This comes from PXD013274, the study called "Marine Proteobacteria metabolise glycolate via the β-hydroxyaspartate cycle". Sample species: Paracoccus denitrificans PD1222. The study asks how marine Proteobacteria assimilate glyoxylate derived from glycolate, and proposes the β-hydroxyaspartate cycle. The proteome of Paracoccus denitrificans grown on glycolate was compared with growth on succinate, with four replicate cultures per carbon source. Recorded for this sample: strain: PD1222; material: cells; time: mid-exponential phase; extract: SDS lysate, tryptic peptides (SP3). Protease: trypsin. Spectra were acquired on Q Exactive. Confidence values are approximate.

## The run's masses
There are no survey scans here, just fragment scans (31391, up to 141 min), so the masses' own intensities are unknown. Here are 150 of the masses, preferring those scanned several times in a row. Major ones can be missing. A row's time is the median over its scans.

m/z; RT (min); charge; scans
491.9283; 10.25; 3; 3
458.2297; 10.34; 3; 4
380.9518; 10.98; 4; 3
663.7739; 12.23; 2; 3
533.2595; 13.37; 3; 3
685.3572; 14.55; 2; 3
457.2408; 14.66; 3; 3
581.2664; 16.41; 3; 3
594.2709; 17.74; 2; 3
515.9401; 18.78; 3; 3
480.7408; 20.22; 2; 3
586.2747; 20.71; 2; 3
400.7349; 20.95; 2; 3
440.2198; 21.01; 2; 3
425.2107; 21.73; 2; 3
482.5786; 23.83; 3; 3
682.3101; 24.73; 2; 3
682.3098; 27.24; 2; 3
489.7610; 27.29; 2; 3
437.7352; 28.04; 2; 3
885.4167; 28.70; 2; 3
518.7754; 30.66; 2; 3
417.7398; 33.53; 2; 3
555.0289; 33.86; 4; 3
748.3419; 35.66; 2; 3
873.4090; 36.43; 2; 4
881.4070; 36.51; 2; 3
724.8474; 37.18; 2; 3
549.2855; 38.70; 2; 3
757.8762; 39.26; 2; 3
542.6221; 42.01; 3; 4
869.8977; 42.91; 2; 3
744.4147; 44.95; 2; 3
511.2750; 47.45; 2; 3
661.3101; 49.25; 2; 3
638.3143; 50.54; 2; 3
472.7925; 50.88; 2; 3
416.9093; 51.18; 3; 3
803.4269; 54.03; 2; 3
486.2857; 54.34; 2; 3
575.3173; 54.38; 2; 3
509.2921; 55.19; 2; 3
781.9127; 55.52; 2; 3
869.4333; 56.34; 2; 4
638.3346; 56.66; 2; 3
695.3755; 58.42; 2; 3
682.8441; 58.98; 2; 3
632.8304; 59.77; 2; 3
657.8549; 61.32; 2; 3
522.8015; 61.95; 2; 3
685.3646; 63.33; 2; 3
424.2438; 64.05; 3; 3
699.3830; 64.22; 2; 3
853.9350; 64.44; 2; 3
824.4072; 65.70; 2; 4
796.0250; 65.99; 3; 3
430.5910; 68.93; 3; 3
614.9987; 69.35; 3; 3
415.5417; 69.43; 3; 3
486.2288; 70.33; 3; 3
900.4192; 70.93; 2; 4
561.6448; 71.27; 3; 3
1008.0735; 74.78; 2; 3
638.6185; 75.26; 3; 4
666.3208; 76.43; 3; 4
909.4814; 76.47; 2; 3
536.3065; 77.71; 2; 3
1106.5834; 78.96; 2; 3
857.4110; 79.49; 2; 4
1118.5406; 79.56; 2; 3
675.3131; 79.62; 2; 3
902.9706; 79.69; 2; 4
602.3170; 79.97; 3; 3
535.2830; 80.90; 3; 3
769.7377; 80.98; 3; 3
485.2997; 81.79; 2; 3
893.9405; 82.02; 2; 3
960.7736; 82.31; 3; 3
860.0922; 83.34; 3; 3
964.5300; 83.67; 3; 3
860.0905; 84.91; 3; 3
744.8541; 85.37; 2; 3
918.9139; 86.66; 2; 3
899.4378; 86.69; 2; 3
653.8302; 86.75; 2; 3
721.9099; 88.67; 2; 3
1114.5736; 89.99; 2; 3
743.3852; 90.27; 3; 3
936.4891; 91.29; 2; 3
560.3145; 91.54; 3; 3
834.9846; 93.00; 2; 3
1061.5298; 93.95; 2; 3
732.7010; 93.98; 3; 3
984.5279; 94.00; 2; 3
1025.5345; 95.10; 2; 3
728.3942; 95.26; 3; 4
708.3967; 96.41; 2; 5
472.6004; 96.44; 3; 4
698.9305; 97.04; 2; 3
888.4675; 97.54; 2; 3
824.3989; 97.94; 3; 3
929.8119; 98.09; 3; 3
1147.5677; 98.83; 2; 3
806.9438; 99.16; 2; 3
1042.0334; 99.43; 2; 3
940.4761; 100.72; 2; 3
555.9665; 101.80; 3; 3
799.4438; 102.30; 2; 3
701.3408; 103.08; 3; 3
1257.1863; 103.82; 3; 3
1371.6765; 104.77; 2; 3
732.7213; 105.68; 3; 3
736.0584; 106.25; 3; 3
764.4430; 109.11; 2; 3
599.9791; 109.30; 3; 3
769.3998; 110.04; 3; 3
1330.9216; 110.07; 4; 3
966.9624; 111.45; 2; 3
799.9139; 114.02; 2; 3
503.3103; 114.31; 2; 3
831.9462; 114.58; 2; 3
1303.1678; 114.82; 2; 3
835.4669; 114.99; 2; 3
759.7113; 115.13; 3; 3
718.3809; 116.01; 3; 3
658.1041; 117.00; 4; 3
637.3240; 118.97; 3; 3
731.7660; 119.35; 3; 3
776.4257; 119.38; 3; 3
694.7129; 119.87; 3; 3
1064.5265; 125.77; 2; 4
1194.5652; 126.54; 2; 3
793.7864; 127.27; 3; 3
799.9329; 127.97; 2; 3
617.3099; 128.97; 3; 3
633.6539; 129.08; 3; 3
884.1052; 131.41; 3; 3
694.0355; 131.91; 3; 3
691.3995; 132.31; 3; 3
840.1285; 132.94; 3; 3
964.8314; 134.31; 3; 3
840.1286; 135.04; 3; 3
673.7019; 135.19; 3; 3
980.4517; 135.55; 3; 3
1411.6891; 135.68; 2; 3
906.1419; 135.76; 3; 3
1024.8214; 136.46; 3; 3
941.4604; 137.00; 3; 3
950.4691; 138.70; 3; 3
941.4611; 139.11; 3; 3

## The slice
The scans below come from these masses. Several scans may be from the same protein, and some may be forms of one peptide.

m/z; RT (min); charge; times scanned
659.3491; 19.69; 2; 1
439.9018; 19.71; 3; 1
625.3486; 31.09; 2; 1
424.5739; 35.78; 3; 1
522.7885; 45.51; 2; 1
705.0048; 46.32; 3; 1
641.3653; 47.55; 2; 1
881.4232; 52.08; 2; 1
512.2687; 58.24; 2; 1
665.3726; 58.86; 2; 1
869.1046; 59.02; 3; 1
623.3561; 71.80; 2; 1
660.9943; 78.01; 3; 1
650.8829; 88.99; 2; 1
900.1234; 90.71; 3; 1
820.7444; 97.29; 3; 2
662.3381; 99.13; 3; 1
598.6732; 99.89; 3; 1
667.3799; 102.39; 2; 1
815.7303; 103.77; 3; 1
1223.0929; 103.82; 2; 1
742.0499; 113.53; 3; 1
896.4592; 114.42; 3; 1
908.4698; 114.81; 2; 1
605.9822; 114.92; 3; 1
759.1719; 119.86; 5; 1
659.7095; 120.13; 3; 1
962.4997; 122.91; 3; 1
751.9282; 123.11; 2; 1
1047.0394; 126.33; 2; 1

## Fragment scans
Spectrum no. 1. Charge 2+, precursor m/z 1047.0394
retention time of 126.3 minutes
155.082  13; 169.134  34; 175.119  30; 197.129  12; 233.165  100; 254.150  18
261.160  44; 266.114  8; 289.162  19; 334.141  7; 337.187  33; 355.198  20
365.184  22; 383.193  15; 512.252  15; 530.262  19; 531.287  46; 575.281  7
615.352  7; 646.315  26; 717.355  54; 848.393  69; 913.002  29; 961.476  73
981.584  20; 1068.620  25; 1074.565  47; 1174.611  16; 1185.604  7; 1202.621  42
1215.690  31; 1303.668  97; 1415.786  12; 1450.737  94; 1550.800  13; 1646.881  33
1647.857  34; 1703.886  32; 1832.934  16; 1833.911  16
Best match: FIEGPVFTQLLMADEINR
Estimated confidence: 0.99
Protein: ATPase associated with various cellular activities, AAA_3 (Pden_3901, A1B8X3)
Annotated peaks: 175.119 y1; 289.162 y2; 531.287 y4; 646.315 y5; 717.355 y6; 848.393 y7; 961.476 y8; 1074.565 y9; 1202.621 y10; 1303.668 y11; 1450.737 y12; 1703.886 y15; 1832.934 y16; 261.160 b2; 1185.604 y10-NH3; 233.165 a2; 155.082 int GP; 169.134 int PV-CO; 197.129 int PV; 254.150 int GPV; 383.193 int EGPV

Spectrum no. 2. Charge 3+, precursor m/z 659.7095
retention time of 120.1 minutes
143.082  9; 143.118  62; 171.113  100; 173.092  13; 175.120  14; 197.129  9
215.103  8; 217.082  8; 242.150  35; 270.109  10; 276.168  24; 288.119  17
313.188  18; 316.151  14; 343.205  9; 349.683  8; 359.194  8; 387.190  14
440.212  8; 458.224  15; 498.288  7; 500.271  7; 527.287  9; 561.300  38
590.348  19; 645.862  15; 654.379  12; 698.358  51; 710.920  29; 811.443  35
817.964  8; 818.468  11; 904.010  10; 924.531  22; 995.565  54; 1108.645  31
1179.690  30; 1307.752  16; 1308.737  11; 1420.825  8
Best match: VAATDVLQAIALLHGVETR
Estimated confidence: 0.99
Protein: GmrSD restriction endonucleases N-terminal domain-containing protein (Pden_1528, A1B284)
Annotated peaks: 175.120 y1; 276.168 y2; 561.300 y5; 698.358 y6; 349.683 y6^2; 811.443 y7; 924.531 y8; 995.565 y9; 498.288 y9^2; 1108.645 y10; 1179.690 y11; 590.348 y11^2; 1307.752 y12; 654.379 y12^2; 1420.825 y13; 710.920 y13^2; 817.964 y15^2; 904.010 y17^2; 171.113 b2; 242.150 b3; 458.224 b5; 645.862 y12-NH3^2; 440.212 b5-H2O; 143.118 a2; 143.082 int AA; 173.092 int AT; 215.103 int DV; 217.082 int TD; 270.109 int ATD-H2O; 288.119 int ATD; 313.188 int LQA; 316.151 int TDV; 387.190 int ATDV; 818.468 y15^2 isotope

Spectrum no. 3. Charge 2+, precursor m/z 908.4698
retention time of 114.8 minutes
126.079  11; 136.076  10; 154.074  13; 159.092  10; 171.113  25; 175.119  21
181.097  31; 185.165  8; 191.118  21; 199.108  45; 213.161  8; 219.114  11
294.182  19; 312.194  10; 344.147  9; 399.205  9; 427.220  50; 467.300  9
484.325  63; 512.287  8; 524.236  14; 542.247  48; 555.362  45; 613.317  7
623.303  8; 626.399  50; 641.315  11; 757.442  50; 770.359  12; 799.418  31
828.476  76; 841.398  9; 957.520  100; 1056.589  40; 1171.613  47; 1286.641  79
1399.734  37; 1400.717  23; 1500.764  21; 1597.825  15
Best match: FAPTLDDVEAMAAPVLR
Estimated confidence: 0.99
Protein: ATPase associated with various cellular activities, AAA_3 (Pden_3901, A1B8X3)
Annotated peaks: 175.119 y1; 484.325 y4; 555.362 y5; 626.399 y6; 757.442 y7; 828.476 y8; 957.520 y9; 1056.589 y10; 1171.613 y11; 1286.641 y12; 1399.734 y13; 1500.764 y14; 1597.825 y15; 799.418 y15^2; 219.114 b2; 467.300 y4-NH3; 399.205 b4-H2O; 512.287 b5-H2O; 191.118 a2; 171.113 int PT-CO; 181.097 int PT-H2O; 185.165 int VL-CO; 199.108 int PT; 213.161 int VL; 294.182 int PTL-H2O; 312.194 int PTL; 344.147 int LDD; 427.220 int PTLD; 542.247 int PTLDD; 641.315 int PTLDDV

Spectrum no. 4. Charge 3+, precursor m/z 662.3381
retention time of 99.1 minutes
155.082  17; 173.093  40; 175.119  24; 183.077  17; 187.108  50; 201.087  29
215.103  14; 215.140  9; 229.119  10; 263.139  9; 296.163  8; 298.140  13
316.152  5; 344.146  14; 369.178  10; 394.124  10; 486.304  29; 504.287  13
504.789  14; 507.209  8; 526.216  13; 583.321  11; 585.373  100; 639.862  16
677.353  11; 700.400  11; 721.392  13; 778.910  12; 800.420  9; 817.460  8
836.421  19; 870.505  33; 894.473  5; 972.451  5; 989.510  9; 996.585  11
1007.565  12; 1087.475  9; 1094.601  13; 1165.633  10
Best match: EALDDYLASHGLDPSLLR
Estimated confidence: 0.99
Protein: GmrSD restriction endonucleases N-terminal domain-containing protein (Pden_1528, A1B284)
Annotated peaks: 175.119 y1; 585.373 y5; 700.400 y6; 870.505 y8; 1007.565 y9; 504.287 y9^2; 1094.601 y10; 1165.633 y11; 583.321 y11^2; 639.862 y12^2; 721.392 y13^2; 778.910 y14^2; 836.421 y15^2; 201.087 b2; 183.077 b2-H2O; 296.163 b3-H2O; 526.216 b5-H2O; 173.093 a2; 229.119 int LD; 344.146 int LDD; 394.124 int DDY; 507.209 int LDDY; 504.789 y9^2 isotope

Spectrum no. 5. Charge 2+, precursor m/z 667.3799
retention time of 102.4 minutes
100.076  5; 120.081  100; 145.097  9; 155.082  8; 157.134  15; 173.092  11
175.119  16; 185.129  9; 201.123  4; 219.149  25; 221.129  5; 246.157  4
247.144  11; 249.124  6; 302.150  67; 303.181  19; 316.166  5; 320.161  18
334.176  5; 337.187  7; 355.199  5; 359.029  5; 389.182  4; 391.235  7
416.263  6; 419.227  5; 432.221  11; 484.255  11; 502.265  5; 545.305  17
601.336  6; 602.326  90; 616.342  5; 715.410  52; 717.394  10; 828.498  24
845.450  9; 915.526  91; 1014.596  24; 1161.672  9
Best match: ATFVSLLGLEGAR
Estimated confidence: 0.99
Protein: Geranylgeranyl diphosphate synthase (Pden_0399, A1AZ19)
Annotated peaks: 175.119 y1; 246.157 y2; 303.181 y3; 432.221 y4; 545.305 y5; 602.326 y6; 715.410 y7; 828.498 y8; 915.526 y9; 1014.596 y10; 1161.672 y11; 173.092 b2; 320.161 b3; 419.227 b4; 155.082 b2-H2O; 302.150 b3-H2O; 601.336 b6-H2O; 145.097 a2; 391.235 a4; 201.123 int SL; 219.149 int FV-CO; 221.129 int TF-CO; 247.144 int FV; 249.124 int TF; 316.166 int FVS-H2O; 334.176 int FVS; 120.081 imm. F

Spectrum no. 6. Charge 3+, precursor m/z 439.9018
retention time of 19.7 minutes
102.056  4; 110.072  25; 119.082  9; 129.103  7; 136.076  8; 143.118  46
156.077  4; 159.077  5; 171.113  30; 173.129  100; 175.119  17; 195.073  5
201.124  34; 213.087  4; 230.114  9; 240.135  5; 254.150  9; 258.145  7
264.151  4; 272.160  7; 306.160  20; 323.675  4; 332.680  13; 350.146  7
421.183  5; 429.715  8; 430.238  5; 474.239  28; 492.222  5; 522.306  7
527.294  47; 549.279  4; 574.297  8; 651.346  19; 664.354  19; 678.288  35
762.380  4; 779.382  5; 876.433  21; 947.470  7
Best match: VASIAPDHPGPTR
Estimated confidence: 0.99
Protein: Uncharacterized protein (Pden_2052, A1B3Q0)
Annotated peaks: 175.119 y1; 430.238 y4; 527.294 y5; 264.151 y5^2; 664.354 y6; 332.680 y6^2; 779.382 y7; 876.433 y8; 947.470 y9; 474.239 y9^2; 574.297 y11^2; 171.113 b2; 258.145 b3; 323.675 y6-H2O^2; 429.715 y8-H2O^2; 240.135 b3-H2O; 143.118 a2; 159.077 int AS; 173.129 int SI-CO; 201.124 int SI; 213.087 int PD; 254.150 int ASI-H2O; 272.160 int ASI; 350.146 int PDH; 421.183 int APDH; 110.072 imm. H

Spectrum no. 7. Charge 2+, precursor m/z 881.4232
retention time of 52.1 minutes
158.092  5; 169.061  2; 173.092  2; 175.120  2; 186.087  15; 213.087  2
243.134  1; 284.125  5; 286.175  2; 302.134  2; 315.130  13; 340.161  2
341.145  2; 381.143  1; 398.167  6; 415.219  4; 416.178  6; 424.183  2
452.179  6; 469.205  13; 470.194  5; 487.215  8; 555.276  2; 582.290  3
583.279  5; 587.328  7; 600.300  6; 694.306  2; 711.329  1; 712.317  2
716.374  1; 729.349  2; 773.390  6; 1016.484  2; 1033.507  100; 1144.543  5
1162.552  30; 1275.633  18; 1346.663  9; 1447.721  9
Best match: NAETALEPYGEGAGNLR
Estimated confidence: 0.99
Protein: Geranylgeranyl diphosphate synthase (Pden_0399, A1AZ19)
Annotated peaks: 175.120 y1; 587.328 y6; 716.374 y7; 773.390 y8; 1033.507 y10; 1162.552 y11; 1275.633 y12; 1346.663 y13; 1447.721 y14; 186.087 b2; 315.130 b3; 416.178 b4; 487.215 b5; 600.300 b6; 729.349 b7; 1016.484 y10-NH3; 1144.543 y11-H2O; 169.061 b2-NH3; 398.167 b4-H2O; 469.205 b5-H2O; 470.194 b5-NH3; 582.290 b6-H2O; 583.279 b6-NH3; 711.329 b7-H2O; 712.317 b7-NH3; 158.092 a2; 173.092 int TA; 243.134 int LE; 284.125 int AET-H2O; 286.175 int TAL; 302.134 int AET; 415.219 int ETAL

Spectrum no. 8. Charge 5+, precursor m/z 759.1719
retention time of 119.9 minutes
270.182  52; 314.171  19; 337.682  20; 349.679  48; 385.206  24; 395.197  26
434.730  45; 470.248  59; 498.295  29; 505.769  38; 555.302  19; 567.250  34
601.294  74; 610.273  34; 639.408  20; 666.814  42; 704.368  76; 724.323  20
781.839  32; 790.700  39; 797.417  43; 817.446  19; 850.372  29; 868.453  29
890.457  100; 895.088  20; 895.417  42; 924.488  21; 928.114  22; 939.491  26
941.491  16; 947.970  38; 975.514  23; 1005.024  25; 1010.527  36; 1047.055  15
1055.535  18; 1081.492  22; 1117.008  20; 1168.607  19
Best match: DRESLPVAAAVEALHAYSLVHDDLPSMDDDDLRR
Estimated confidence: 0.99
Protein: Geranylgeranyl diphosphate synthase (Pden_0399, A1AZ19)
Annotated peaks: 337.682 y5^2; 395.197 y6^2; 610.273 y10^2; 666.814 y11^2; 724.323 y12^2; 781.839 y13^2; 850.372 y14^2; 567.250 y14^3; 1081.492 y18^2; 1117.008 y19^2; 790.700 y20^3; 895.088 y23^3; 928.114 y24^3; 601.294 b5; 349.679 b6^2; 797.417 b7; 868.453 b8; 434.730 b8^2; 939.491 b9; 470.248 b9^2; 1010.527 b10; 505.769 b10^2; 555.302 b11^2; 1047.055 b20^2; 314.171 int EAL; 895.417 y23^3 isotope

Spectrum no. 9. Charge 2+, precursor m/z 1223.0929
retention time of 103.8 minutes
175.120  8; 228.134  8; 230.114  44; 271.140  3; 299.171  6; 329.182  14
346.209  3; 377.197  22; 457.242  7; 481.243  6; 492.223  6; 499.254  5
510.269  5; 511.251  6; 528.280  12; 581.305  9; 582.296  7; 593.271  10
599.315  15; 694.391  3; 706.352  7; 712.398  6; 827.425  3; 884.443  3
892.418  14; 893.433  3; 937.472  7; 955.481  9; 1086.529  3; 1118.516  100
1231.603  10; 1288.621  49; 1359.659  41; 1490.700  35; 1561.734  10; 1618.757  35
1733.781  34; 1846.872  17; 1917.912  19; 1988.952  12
Best match: TQVQAALDGAMAGLPEGELTDAMR
Estimated confidence: 0.99
Protein: Geranylgeranyl diphosphate synthase (Pden_0399, A1AZ19)
Annotated peaks: 175.120 y1; 377.197 y3; 492.223 y4; 593.271 y5; 706.352 y6; 892.418 y8; 1118.516 y10; 1231.603 y11; 1288.621 y12; 1359.659 y13; 1490.700 y14; 1561.734 y15; 1618.757 y16; 1733.781 y17; 1846.872 y18; 1917.912 y19; 1988.952 y20; 230.114 b2; 329.182 b3; 457.242 b4; 528.280 b5; 599.315 b6; 712.398 b7; 827.425 b8; 884.443 b9; 955.481 b10; 1086.529 b11; 510.269 b5-H2O; 511.251 b5-NH3; 581.305 b6-H2O; 582.296 b6-NH3; 694.391 b7-H2O; 937.472 b10-H2O; 228.134 int QV; 271.140 int QAA; 299.171 int VQA

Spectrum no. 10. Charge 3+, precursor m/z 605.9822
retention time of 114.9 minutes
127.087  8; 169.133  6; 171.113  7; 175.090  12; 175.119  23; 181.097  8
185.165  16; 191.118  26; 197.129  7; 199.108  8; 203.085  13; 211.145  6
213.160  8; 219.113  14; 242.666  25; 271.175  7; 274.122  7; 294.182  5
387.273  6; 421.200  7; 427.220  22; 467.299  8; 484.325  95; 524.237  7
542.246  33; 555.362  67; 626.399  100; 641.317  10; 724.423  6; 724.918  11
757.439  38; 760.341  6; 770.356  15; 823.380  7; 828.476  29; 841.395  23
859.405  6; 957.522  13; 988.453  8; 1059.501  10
The same neutral mass as scan 3, in a different charge state and at about the same time. Shared peaks include that scan's b2, y1, y4, y5, y6, y7, y8 and y9.
Best match: FAPTLDDVEAMAAPVLR
Estimated confidence: 0.99
Protein: ATPase associated with various cellular activities, AAA_3 (Pden_3901, A1B8X3)
Annotated peaks: 175.119 y1; 387.273 y3; 484.325 y4; 242.666 y4^2; 555.362 y5; 626.399 y6; 757.439 y7; 828.476 y8; 957.522 y9; 219.113 b2; 1059.501 b10; 271.175 y2-NH3; 467.299 y4-NH3; 191.118 a2; 169.133 int PV-CO; 171.113 int PT-CO; 175.090 int AM-CO; 181.097 int PT-H2O; 185.165 int VL-CO; 197.129 int PV; 199.108 int PT; 203.085 int AM; 213.160 int VL; 274.122 int AMA; 427.220 int PTLD; 542.246 int PTLDD; 641.317 int PTLDDV

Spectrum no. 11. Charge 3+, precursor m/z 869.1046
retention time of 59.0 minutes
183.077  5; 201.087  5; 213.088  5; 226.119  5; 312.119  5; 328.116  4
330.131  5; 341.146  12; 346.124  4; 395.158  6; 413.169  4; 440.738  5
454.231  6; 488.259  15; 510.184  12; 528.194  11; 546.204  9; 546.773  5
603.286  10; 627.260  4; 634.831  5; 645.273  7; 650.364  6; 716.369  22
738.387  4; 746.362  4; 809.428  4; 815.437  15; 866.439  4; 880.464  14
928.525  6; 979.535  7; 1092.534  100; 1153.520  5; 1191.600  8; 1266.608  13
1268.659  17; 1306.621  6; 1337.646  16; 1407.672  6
Best match: RPIQGADAAVGDDAPDQLVLDGQQR
Estimated confidence: 0.90
Protein: GmrSD restriction endonucleases N-terminal domain-containing protein (Pden_1528, A1B284)
Annotated peaks: 488.259 y4; 603.286 y5; 716.369 y6; 815.437 y7; 928.525 y8; 1268.659 y11; 634.831 y11^2; 738.387 b7; 809.428 b8; 880.464 b9; 440.738 b9^2; 979.535 b10; 1266.608 b13; 1337.646 b14; 341.146 int PDQ; 454.231 int PDQL

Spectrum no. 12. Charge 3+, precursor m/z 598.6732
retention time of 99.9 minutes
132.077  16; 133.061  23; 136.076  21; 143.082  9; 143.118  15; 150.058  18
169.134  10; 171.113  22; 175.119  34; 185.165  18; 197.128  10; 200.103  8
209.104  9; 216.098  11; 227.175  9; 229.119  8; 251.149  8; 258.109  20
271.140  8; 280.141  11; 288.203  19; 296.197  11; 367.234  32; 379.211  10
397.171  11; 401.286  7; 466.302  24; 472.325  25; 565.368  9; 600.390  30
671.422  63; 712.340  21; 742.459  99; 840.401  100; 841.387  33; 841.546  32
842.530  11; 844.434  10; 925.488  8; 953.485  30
Best match: AHAVFDAAGLVAAQALIR
Estimated confidence: 0.99
Protein: ATPase associated with various cellular activities, AAA_3 (Pden_3901, A1B8X3)
Annotated peaks: 175.119 y1; 288.203 y2; 401.286 y3; 472.325 y4; 600.390 y5; 671.422 y6; 742.459 y7; 209.104 b2; 280.141 b3; 379.211 b4; 712.340 b7; 840.401 b9; 953.485 b10; 925.488 a10; 143.082 int AA; 143.118 int AV-CO; 171.113 int AV; 200.103 int AQ; 227.175 int LI; 258.109 int DAA; 271.140 int AAQ

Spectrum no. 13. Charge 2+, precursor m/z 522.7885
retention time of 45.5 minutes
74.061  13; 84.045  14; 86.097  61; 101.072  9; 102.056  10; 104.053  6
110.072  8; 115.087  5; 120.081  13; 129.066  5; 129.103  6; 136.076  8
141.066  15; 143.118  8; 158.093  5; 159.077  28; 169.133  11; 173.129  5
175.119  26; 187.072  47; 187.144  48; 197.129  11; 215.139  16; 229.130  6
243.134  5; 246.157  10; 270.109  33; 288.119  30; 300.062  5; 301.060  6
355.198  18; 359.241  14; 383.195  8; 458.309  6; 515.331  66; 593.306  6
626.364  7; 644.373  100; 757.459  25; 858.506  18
Best match: GETIEGVIAR
Estimated confidence: 0.99
Protein: ATPase associated with various cellular activities, AAA_3 (Pden_3901, A1B8X3)
Annotated peaks: 175.119 y1; 246.157 y2; 359.241 y3; 458.309 y4; 515.331 y5; 644.373 y6; 757.459 y7; 858.506 y8; 187.072 b2; 288.119 b3; 158.093 y1-NH3; 229.130 y2-NH3; 626.364 y6-H2O; 270.109 b3-H2O; 383.195 b4-H2O; 159.077 a2; 187.144 int TI-CO; 197.129 int TI-H2O; 215.139 int TI; 243.134 int IE; 74.061 imm. T; 84.045 imm. E-H2O; 86.097 imm. L/I; 102.056 imm. E

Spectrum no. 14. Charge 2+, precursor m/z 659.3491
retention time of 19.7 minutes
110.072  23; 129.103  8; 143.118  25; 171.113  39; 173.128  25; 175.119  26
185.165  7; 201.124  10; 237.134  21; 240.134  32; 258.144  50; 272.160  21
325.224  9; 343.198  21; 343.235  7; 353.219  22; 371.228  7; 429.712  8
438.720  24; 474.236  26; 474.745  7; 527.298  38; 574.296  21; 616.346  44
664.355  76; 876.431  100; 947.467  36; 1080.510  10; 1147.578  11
The same neutral mass as scan 6, at another charge and at about the same time. Shared peaks include that scan's b3, y1, y5, y6, y8, y9, y9^2 and y11^2.
Best match: VASIAPDHPGPTR
Estimated confidence: 0.99
Protein: Uncharacterized protein (Pden_2052, A1B3Q0)
Annotated peaks: 175.119 y1; 527.298 y5; 664.355 y6; 876.431 y8; 438.720 y8^2; 947.467 y9; 474.236 y9^2; 1147.578 y11; 574.296 y11^2; 171.113 b2; 258.144 b3; 371.228 b4; 429.712 y8-H2O^2; 240.134 b3-H2O; 353.219 b4-H2O; 143.118 a2; 343.235 a4; 173.128 int SI-CO; 201.124 int SI; 272.160 int ASI; 343.198 int ASIA; 110.072 imm. H

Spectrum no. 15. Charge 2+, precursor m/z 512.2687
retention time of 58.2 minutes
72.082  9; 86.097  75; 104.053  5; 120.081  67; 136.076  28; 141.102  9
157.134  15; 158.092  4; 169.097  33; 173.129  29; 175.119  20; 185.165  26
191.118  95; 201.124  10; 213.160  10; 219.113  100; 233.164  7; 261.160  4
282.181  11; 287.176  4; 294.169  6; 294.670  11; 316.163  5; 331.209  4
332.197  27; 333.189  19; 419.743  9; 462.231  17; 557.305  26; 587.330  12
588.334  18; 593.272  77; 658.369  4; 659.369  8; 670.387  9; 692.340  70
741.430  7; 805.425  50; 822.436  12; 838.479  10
Best match: AFLVMESAR
Estimated confidence: 0.99
Protein: Geranylgeranyl diphosphate synthase (Pden_0399, A1AZ19)
Annotated peaks: 175.119 y1; 333.189 y3; 462.231 y4; 593.272 y5; 692.340 y6; 805.425 y7; 219.113 b2; 332.197 b3; 158.092 y1-NH3; 316.163 y3-NH3; 191.118 a2; 185.165 int LV-CO; 213.160 int LV; 233.164 int FL-CO; 261.160 int FL; 72.082 imm. V; 86.097 imm. L/I; 104.053 imm. M; 120.081 imm. F
Further peaks fit a co-eluting peptide: ALPALPEGVR, 2+, precursor 511.80. Ions: 282.181 b3; 331.209 y3; 557.305 y5; 670.387 y6; 741.430 y7; 838.479 y8

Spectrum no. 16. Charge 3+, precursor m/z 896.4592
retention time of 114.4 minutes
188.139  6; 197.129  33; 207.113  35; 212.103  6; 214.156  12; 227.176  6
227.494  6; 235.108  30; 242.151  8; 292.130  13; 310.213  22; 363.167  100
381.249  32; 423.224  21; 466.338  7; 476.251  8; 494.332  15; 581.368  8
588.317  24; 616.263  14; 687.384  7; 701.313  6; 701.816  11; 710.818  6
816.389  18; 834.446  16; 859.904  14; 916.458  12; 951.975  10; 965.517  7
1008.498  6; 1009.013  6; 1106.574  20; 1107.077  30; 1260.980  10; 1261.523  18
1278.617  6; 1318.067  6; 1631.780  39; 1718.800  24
Best match: AYQLPVIALSPDTSHEAVC(cam)LVFEK
Estimated confidence: 0.90
Protein: GmrSD restriction endonucleases N-terminal domain-containing protein (Pden_1528, A1B284)
Annotated peaks: 423.224 y3; 965.517 y8; 1631.780 y14; 816.389 y14^2; 1718.800 y15; 859.904 y15^2; 916.458 y16^2; 951.975 y17^2; 1008.498 y18^2; 1106.574 y20^2; 235.108 b2; 363.167 b3; 476.251 b4; 207.113 a2; 197.129 int PV; 214.156 int QL-CO; 242.151 int QL; 292.130 int YQ; 310.213 int LPV; 381.249 int PVIA; 494.332 int PVIAL; 581.368 int PVIALS; 1107.077 y20^2 isotope

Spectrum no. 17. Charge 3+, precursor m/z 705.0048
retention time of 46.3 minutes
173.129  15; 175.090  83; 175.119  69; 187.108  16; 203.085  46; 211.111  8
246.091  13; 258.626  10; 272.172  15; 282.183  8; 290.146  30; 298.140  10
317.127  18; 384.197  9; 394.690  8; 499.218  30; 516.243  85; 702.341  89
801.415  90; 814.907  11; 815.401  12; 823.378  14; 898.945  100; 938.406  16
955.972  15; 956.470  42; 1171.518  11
Best match: AMNPAEDRENAIVSVPEDR
Estimated confidence: 0.90
Protein: GmrSD restriction endonucleases N-terminal domain-containing protein (Pden_1528, A1B284)
Annotated peaks: 175.119 y1; 290.146 y2; 516.243 y4; 258.626 y4^2; 702.341 y6; 801.415 y7; 814.907 y14^2; 898.945 y16^2; 955.972 y17^2; 203.085 b2; 317.127 b3; 499.218 y4-NH3; 175.090 a2; 187.108 int VS; 246.091 int MN; 298.140 int PAE

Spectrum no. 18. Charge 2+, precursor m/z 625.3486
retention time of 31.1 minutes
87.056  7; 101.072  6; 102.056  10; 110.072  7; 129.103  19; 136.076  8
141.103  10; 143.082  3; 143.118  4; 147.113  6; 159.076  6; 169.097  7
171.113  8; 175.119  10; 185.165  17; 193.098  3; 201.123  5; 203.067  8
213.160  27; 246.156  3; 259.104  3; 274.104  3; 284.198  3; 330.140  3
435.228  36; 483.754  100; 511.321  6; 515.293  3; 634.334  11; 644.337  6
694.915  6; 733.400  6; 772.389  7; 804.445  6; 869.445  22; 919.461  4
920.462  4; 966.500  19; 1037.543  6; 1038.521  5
Best match: VLAPPQETPAAR
Estimated confidence: 0.99
Protein: EamA domain-containing protein (Pden_4573, A1BAU2)
Annotated peaks: 175.119 y1; 246.156 y2; 515.293 y5; 644.337 y6; 772.389 y7; 869.445 y8; 435.228 y8^2; 966.500 y9; 483.754 y9^2; 1037.543 y10; 213.160 b2; 284.198 b3; 185.165 a2; 141.103 int AP-CO; 143.082 int AA; 169.097 int AP; 101.072 imm. Q; 102.056 imm. E

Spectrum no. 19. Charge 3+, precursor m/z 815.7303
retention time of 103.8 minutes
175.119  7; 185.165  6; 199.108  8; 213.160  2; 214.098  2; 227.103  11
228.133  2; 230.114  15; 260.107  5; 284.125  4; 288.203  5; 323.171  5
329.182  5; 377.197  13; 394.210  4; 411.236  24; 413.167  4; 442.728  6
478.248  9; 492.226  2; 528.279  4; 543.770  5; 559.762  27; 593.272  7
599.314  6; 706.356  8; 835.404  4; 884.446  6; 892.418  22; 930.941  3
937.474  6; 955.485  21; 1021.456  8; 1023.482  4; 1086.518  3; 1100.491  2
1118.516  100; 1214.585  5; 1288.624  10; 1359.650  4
The same neutral mass as scan 9, in a different charge state and at about the same time. Recurring here: that scan's y3, y4, y5, y6, y8, y10, y12 and y13.
Best match: TQVQAALDGAMAGLPEGELTDAMR
Estimated confidence: 0.99
Protein: Geranylgeranyl diphosphate synthase (Pden_0399, A1AZ19)
Annotated peaks: 175.119 y1; 377.197 y3; 492.226 y4; 593.272 y5; 706.356 y6; 835.404 y7; 892.418 y8; 1021.456 y9; 1118.516 y10; 559.762 y10^2; 1288.624 y12; 1359.650 y13; 230.114 b2; 329.182 b3; 528.279 b5; 599.314 b6; 884.446 b9; 955.485 b10; 1086.518 b11; 1214.585 b13; 937.474 b10-H2O; 199.108 int PE-CO; 227.103 int PE; 228.133 int QV; 260.107 int GAM; 284.125 int PEG; 413.167 int PEGE

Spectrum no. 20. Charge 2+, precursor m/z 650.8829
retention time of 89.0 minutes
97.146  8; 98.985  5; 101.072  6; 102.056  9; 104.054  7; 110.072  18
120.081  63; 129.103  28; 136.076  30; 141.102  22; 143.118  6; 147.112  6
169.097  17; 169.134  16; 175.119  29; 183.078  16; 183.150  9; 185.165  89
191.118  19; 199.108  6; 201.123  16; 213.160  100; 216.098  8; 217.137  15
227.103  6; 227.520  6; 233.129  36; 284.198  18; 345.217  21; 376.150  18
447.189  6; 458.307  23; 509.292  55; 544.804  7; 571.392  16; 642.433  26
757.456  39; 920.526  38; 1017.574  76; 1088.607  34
Best match: LVAPYDALIVAR
Estimated confidence: 0.99
Protein: Efflux transporter, RND family, MFP subunit (Pden_3301, A1B785)
Annotated peaks: 175.119 y1; 458.307 y4; 571.392 y5; 642.433 y6; 757.456 y7; 920.526 y8; 1017.574 y9; 509.292 y9^2; 1088.607 y10; 544.804 y10^2; 213.160 b2; 284.198 b3; 185.165 a2; 141.102 int AP-CO; 169.097 int AP; 376.150 int PYD; 447.189 int APYD; 136.076 imm. Y

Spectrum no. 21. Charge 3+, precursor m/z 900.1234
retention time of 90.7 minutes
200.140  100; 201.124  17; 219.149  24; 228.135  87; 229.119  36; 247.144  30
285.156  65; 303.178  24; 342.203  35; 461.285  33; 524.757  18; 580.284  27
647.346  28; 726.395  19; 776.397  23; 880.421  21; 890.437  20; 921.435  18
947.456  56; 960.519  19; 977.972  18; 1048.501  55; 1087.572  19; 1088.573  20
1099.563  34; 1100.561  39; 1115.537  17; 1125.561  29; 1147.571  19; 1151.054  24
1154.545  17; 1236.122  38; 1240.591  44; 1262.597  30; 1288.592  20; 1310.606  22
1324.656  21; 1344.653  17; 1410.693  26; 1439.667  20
Best match: NLGLAFQIHDDVLDVTGNEADTGKR
Estimated confidence: 0.99
Protein: Geranylgeranyl diphosphate synthase (Pden_0399, A1AZ19)
Annotated peaks: 461.285 y4; 647.346 y6; 776.397 y7; 890.437 y8; 947.456 y9; 1048.501 y10; 524.757 y10^2; 1147.571 y11; 1262.597 y12; 921.435 y17^2; 977.972 y18^2; 1115.537 y20^2; 1151.054 y21^2; 1236.122 y23^2; 228.135 b2; 285.156 b3; 726.395 b7-H2O; 200.140 a2; 201.124 int VT; 229.119 int LD

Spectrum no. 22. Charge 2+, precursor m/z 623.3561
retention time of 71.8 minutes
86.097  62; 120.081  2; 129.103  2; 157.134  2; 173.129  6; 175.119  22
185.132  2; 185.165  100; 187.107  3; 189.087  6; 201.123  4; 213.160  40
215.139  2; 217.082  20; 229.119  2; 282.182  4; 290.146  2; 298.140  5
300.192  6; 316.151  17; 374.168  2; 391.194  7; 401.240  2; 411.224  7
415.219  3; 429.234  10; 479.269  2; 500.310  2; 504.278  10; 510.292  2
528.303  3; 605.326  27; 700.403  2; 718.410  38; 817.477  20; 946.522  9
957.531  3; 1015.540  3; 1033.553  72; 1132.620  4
Best match: LVSEVLTLTDR
Estimated confidence: 0.99
Protein: ATPase associated with various cellular activities, AAA_3 (Pden_3901, A1B8X3)
Annotated peaks: 175.119 y1; 290.146 y2; 391.194 y3; 504.278 y4; 605.326 y5; 718.410 y6; 817.477 y7; 946.522 y8; 1033.553 y9; 1132.620 y10; 213.160 b2; 300.192 b3; 429.234 b4; 528.303 b5; 374.168 y3-NH3; 700.403 y6-H2O; 1015.540 y9-H2O; 282.182 b3-H2O; 411.224 b4-H2O; 510.292 b5-H2O; 185.165 a2; 401.240 a4; 500.310 a5; 187.107 int VS; 189.087 int SE-CO; 201.123 int EV-CO; 215.139 int LT; 217.082 int SE; 229.119 int EV; 298.140 int VSE-H2O; 316.151 int VSE; 415.219 int VSEV; 86.097 imm. L/I

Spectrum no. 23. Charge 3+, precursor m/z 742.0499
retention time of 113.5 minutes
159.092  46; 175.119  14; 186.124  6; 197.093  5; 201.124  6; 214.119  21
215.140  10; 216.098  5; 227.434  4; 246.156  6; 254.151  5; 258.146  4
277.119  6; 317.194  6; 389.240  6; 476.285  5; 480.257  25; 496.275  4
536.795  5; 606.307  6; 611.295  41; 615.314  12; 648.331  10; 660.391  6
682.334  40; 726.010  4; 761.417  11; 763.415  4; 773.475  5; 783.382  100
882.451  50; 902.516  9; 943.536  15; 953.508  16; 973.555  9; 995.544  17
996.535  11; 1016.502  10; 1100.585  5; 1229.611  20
Best match: VNTGGKPLDAFELVTAMYAAR
Estimated confidence: 0.99
Protein: GmrSD restriction endonucleases N-terminal domain-containing protein (Pden_1528, A1B284)
Annotated peaks: 175.119 y1; 246.156 y2; 317.194 y3; 480.257 y4; 611.295 y5; 682.334 y6; 783.382 y7; 995.544 y9; 214.119 b2; 953.508 b10; 1100.585 b11; 1229.611 b12; 615.314 b12^2; 197.093 b2-NH3; 606.307 b12-H2O^2; 1016.502 b20-H2O^2; 186.124 a2; 201.124 int VT; 216.098 int NT; 277.119 int FE

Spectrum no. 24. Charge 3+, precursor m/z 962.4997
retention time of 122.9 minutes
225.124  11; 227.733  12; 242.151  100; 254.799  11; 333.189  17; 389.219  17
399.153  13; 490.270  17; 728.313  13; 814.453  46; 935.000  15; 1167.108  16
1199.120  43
Best match: IQFTPDLM(ox)PADILGSEVLDIRPDGTR
Estimated confidence: 0.60
Protein: ATPase associated with various cellular activities, AAA_3 (Pden_3901, A1B8X3), if the peptide is right
Annotated peaks: 333.189 y3; 814.453 y7; 242.151 b2; 389.219 b3; 490.270 b4; 225.124 b2-NH3

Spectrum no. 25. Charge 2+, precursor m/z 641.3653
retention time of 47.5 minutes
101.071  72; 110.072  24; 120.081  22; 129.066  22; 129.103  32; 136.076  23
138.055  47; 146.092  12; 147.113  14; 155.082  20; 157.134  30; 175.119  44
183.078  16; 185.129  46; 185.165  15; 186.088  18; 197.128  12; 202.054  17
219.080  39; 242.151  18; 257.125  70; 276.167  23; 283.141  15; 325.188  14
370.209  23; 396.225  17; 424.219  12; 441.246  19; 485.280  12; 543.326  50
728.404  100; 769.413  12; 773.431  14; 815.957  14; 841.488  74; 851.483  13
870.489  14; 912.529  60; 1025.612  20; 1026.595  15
Best match: AGQLALGQPGTIR
Estimated confidence: 0.99
Protein: Efflux transporter, RND family, MFP subunit (Pden_3301, A1B785)
Annotated peaks: 175.119 y1; 543.326 y5; 728.404 y7; 841.488 y8; 912.529 y9; 1025.612 y10; 129.066 b2; 257.125 b3; 370.209 b4; 441.246 b5; 424.219 b5-NH3; 101.071 a2; 155.082 int PG; 157.134 int LA-CO; 185.129 int LA; 186.088 int GQ; 242.151 int QL; 283.141 int GQP; 396.225 int LGQP

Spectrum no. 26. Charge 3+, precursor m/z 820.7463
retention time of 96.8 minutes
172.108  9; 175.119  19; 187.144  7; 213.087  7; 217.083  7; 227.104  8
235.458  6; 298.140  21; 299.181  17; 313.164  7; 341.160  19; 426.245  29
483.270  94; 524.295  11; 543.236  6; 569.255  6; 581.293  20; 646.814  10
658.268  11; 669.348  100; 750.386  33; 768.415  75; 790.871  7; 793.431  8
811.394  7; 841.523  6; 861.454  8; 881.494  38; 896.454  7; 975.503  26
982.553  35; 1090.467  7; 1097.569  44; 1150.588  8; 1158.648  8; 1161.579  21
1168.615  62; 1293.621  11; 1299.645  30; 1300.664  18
Best match: AARPGAPEAPGWMADTLVWGPGPR
Estimated confidence: 0.99
Protein: ATPase associated with various cellular activities, AAA_3 (Pden_3901, A1B8X3)
Annotated peaks: 175.119 y1; 426.245 y4; 483.270 y5; 669.348 y6; 768.415 y7; 881.494 y8; 982.553 y9; 1097.569 y10; 1168.615 y11; 1299.645 y12; 299.181 b3; 524.295 b6; 750.386 b8; 975.503 b11; 1161.579 b12; 581.293 b12^2; 646.814 b13^2; 896.454 b18^2; 1150.588 y11-H2O; 811.394 y15-H2O^2; 217.083 int DT; 227.104 int PE; 298.140 int APE; 341.160 int PGW; 543.236 int PGWMA; 658.268 int PGWMAD

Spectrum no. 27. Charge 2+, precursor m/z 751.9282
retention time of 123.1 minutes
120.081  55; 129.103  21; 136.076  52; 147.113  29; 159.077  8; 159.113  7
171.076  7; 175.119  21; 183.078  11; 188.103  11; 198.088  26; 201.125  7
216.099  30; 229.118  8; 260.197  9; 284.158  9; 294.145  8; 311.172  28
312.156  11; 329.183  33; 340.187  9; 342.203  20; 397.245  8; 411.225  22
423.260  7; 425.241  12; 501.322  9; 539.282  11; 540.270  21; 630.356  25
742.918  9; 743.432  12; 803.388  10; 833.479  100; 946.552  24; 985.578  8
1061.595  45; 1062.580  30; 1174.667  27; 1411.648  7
Best match: QSLLDLPLEAYLK
Estimated confidence: 0.99
Protein: GmrSD restriction endonucleases N-terminal domain-containing protein (Pden_1528, A1B284)
Annotated peaks: 147.113 y1; 260.197 y2; 423.260 y3; 833.479 y7; 946.552 y8; 1061.595 y9; 1174.667 y10; 216.099 b2; 329.183 b3; 129.103 y1-H2O; 198.088 b2-H2O; 311.172 b3-H2O; 312.156 b3-NH3; 425.241 b4-NH3; 539.282 b5-H2O; 540.270 b5-NH3; 1062.580 b10-H2O; 188.103 a2; 742.918 precursor-H2O^2; 201.125 int SL; 229.118 int LD; 340.187 int PLE; 342.203 int LLD; 411.225 int PLEA; 136.076 imm. Y

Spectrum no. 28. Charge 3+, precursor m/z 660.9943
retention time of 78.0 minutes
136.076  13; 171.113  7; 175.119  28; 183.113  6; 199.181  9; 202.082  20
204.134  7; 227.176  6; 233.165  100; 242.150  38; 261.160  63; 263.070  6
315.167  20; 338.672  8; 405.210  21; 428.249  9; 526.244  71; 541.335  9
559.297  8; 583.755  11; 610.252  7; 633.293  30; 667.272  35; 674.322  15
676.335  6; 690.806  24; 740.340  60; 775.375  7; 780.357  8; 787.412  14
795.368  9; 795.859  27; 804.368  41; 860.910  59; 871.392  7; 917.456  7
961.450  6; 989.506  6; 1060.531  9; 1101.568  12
Best match: FLLQVDVDYPDRDTER
Estimated confidence: 0.99
Protein: ATPase associated with various cellular activities, AAA_3 (Pden_3901, A1B8X3)
Annotated peaks: 175.119 y1; 405.210 y3; 676.335 y5; 338.672 y5^2; 526.244 y8^2; 583.755 y9^2; 633.293 y10^2; 690.806 y11^2; 740.340 y12^2; 804.368 y13^2; 860.910 y14^2; 917.456 y15^2; 261.160 b2; 871.392 y7-NH3; 795.368 y13-H2O^2; 795.859 y13-NH3^2; 233.165 a2; 199.181 int LL-CO; 227.176 int LL; 242.150 int LQ; 136.076 imm. Y

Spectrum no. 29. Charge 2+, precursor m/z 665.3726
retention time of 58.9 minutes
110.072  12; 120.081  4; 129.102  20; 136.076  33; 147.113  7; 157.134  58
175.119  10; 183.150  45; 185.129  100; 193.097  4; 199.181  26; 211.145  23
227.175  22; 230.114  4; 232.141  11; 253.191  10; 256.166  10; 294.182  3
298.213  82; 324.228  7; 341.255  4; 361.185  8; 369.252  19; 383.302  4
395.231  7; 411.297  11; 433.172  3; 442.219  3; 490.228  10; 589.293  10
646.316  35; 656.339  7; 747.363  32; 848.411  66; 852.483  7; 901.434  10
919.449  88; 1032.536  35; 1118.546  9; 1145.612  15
Best match: AILLATTGVEEGR
Estimated confidence: 0.99
Protein: ATPase associated with various cellular activities, AAA_3 (Pden_3901, A1B8X3)
Annotated peaks: 175.119 y1; 232.141 y2; 361.185 y3; 490.228 y4; 589.293 y5; 646.316 y6; 747.363 y7; 848.411 y8; 919.449 y9; 1032.536 y10; 1145.612 y11; 185.129 b2; 298.213 b3; 411.297 b4; 901.434 y9-H2O; 157.134 a2; 383.302 a4; 199.181 int IL-CO; 227.175 int IL

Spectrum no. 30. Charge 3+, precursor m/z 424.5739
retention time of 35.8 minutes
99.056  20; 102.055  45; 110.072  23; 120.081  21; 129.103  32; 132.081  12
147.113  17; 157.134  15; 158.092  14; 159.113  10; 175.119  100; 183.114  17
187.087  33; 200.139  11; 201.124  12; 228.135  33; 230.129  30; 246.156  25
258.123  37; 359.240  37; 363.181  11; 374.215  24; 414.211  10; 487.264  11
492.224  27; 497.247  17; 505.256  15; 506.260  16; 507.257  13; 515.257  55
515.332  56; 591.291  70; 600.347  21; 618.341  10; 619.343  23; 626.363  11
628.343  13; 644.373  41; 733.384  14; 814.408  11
Against scan 13, this peptide measures about 227.14 Da heavier. Shared peaks include that scan's y1, y2, y3, y5 and y6. Moved by the same mass: that scan's b2 to 414.211 (b4 here), b3 to 515.257 (b5 here).
Best match: ARGETIEGVIAR
Estimated confidence: 0.99
Protein: ATPase associated with various cellular activities, AAA_3 (Pden_3901, A1B8X3)
Annotated peaks: 175.119 y1; 246.156 y2; 359.240 y3; 515.332 y5; 644.373 y6; 414.211 b4; 515.257 b5; 628.343 b6; 814.408 b8; 158.092 y1-NH3; 626.363 y6-H2O; 497.247 b5-H2O; 487.264 a5; 600.347 a6; 102.055 imm. E

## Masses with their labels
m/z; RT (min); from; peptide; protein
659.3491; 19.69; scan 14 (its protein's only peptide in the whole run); VASIAPDHPGPTR; Uncharacterized protein (A1B3Q0) (rests on one peptide)
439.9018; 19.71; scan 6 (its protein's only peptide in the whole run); VASIAPDHPGPTR; Uncharacterized protein (A1B3Q0) (rests on one peptide)
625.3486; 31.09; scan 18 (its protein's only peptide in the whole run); VLAPPQETPAAR; EamA domain-containing protein (A1BAU2) (rests on one peptide)
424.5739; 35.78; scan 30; ARGETIEGVIAR; ATPase associated with various cellular activities, AAA_3 (A1B8X3)
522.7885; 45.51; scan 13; GETIEGVIAR; ATPase associated with various cellular activities, AAA_3 (A1B8X3)
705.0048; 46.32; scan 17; AMNPAEDRENAIVSVPEDR; GmrSD restriction endonucleases N-terminal domain-containing protein (A1B284)
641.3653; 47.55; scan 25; AGQLALGQPGTIR; Efflux transporter, RND family, MFP subunit (A1B785)
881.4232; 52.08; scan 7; NAETALEPYGEGAGNLR; Geranylgeranyl diphosphate synthase (A1AZ19)
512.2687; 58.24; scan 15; AFLVMESAR; Geranylgeranyl diphosphate synthase (A1AZ19)
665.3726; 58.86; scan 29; AILLATTGVEEGR; ATPase associated with various cellular activities, AAA_3 (A1B8X3)
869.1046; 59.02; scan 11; RPIQGADAAVGDDAPDQLVLDGQQR; GmrSD restriction endonucleases N-terminal domain-containing protein (A1B284)
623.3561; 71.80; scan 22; LVSEVLTLTDR; ATPase associated with various cellular activities, AAA_3 (A1B8X3)
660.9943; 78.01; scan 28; FLLQVDVDYPDRDTER; ATPase associated with various cellular activities, AAA_3 (A1B8X3)
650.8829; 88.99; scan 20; LVAPYDALIVAR; Efflux transporter, RND family, MFP subunit (A1B785)
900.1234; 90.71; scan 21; NLGLAFQIHDDVLDVTGNEADTGKR; Geranylgeranyl diphosphate synthase (A1AZ19)
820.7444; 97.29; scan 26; AARPGAPEAPGWMADTLVWGPGPR; ATPase associated with various cellular activities, AAA_3 (A1B8X3)
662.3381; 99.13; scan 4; EALDDYLASHGLDPSLLR; GmrSD restriction endonucleases N-terminal domain-containing protein (A1B284)
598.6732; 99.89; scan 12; AHAVFDAAGLVAAQALIR; ATPase associated with various cellular activities, AAA_3 (A1B8X3)
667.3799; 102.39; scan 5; ATFVSLLGLEGAR; Geranylgeranyl diphosphate synthase (A1AZ19)
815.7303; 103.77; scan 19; TQVQAALDGAMAGLPEGELTDAMR; Geranylgeranyl diphosphate synthase (A1AZ19)
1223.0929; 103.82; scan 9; TQVQAALDGAMAGLPEGELTDAMR; Geranylgeranyl diphosphate synthase (A1AZ19)
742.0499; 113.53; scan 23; VNTGGKPLDAFELVTAMYAAR; GmrSD restriction endonucleases N-terminal domain-containing protein (A1B284)
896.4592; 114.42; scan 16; AYQLPVIALSPDTSHEAVC(cam)LVFEK; GmrSD restriction endonucleases N-terminal domain-containing protein (A1B284)
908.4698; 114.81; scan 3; FAPTLDDVEAMAAPVLR; ATPase associated with various cellular activities, AAA_3 (A1B8X3)
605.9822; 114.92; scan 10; FAPTLDDVEAMAAPVLR; ATPase associated with various cellular activities, AAA_3 (A1B8X3)
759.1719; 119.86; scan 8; DRESLPVAAAVEALHAYSLVHDDLPSMDDDDLRR; Geranylgeranyl diphosphate synthase (A1AZ19)
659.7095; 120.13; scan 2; VAATDVLQAIALLHGVETR; GmrSD restriction endonucleases N-terminal domain-containing protein (A1B284)
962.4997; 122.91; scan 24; IQFTPDLM(ox)PADILGSEVLDIRPDGTR (uncertain); ATPase associated with various cellular activities, AAA_3 (A1B8X3), if the peptide is right
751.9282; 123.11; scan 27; QSLLDLPLEAYLK; GmrSD restriction endonucleases N-terminal domain-containing protein (A1B284)
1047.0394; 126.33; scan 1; FIEGPVFTQLLMADEINR; ATPase associated with various cellular activities, AAA_3 (A1B8X3)

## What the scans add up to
- Scans 1, 3, 10, 12, 13, 22, 26, 28, 29 and 30: 9 peptides of ATPase associated with various cellular activities, AAA_3 (Pden_3901, A1B8X3). These scans cover residues 7-17, 106-123, 179-225, 243-266, 285-301 and 312-323 of its 333 residues. Scan 24 may belong here too.
- Scans 2, 4, 11, 16, 17, 23 and 27: 7 peptides of GmrSD restriction endonucleases N-terminal domain-containing protein (Pden_1528, A1B284). These scans cover residues 74-98, 133-151, 220-264, 302-320, 341-353 and 565-582 of its 640 residues.
- Scans 5, 7, 8, 9, 15, 19 and 21: 6 peptides of Geranylgeranyl diphosphate synthase (Pden_0399, A1AZ19). These scans cover residues 10-33, 44-52, 58-91, 205-229, 239-251 and 260-276 of its 287 residues.
- Scans 20 and 25: 2 peptides of Efflux transporter, RND family, MFP subunit (Pden_3301, A1B785). These scans cover residues 192-203 and 237-249 of its 381 residues.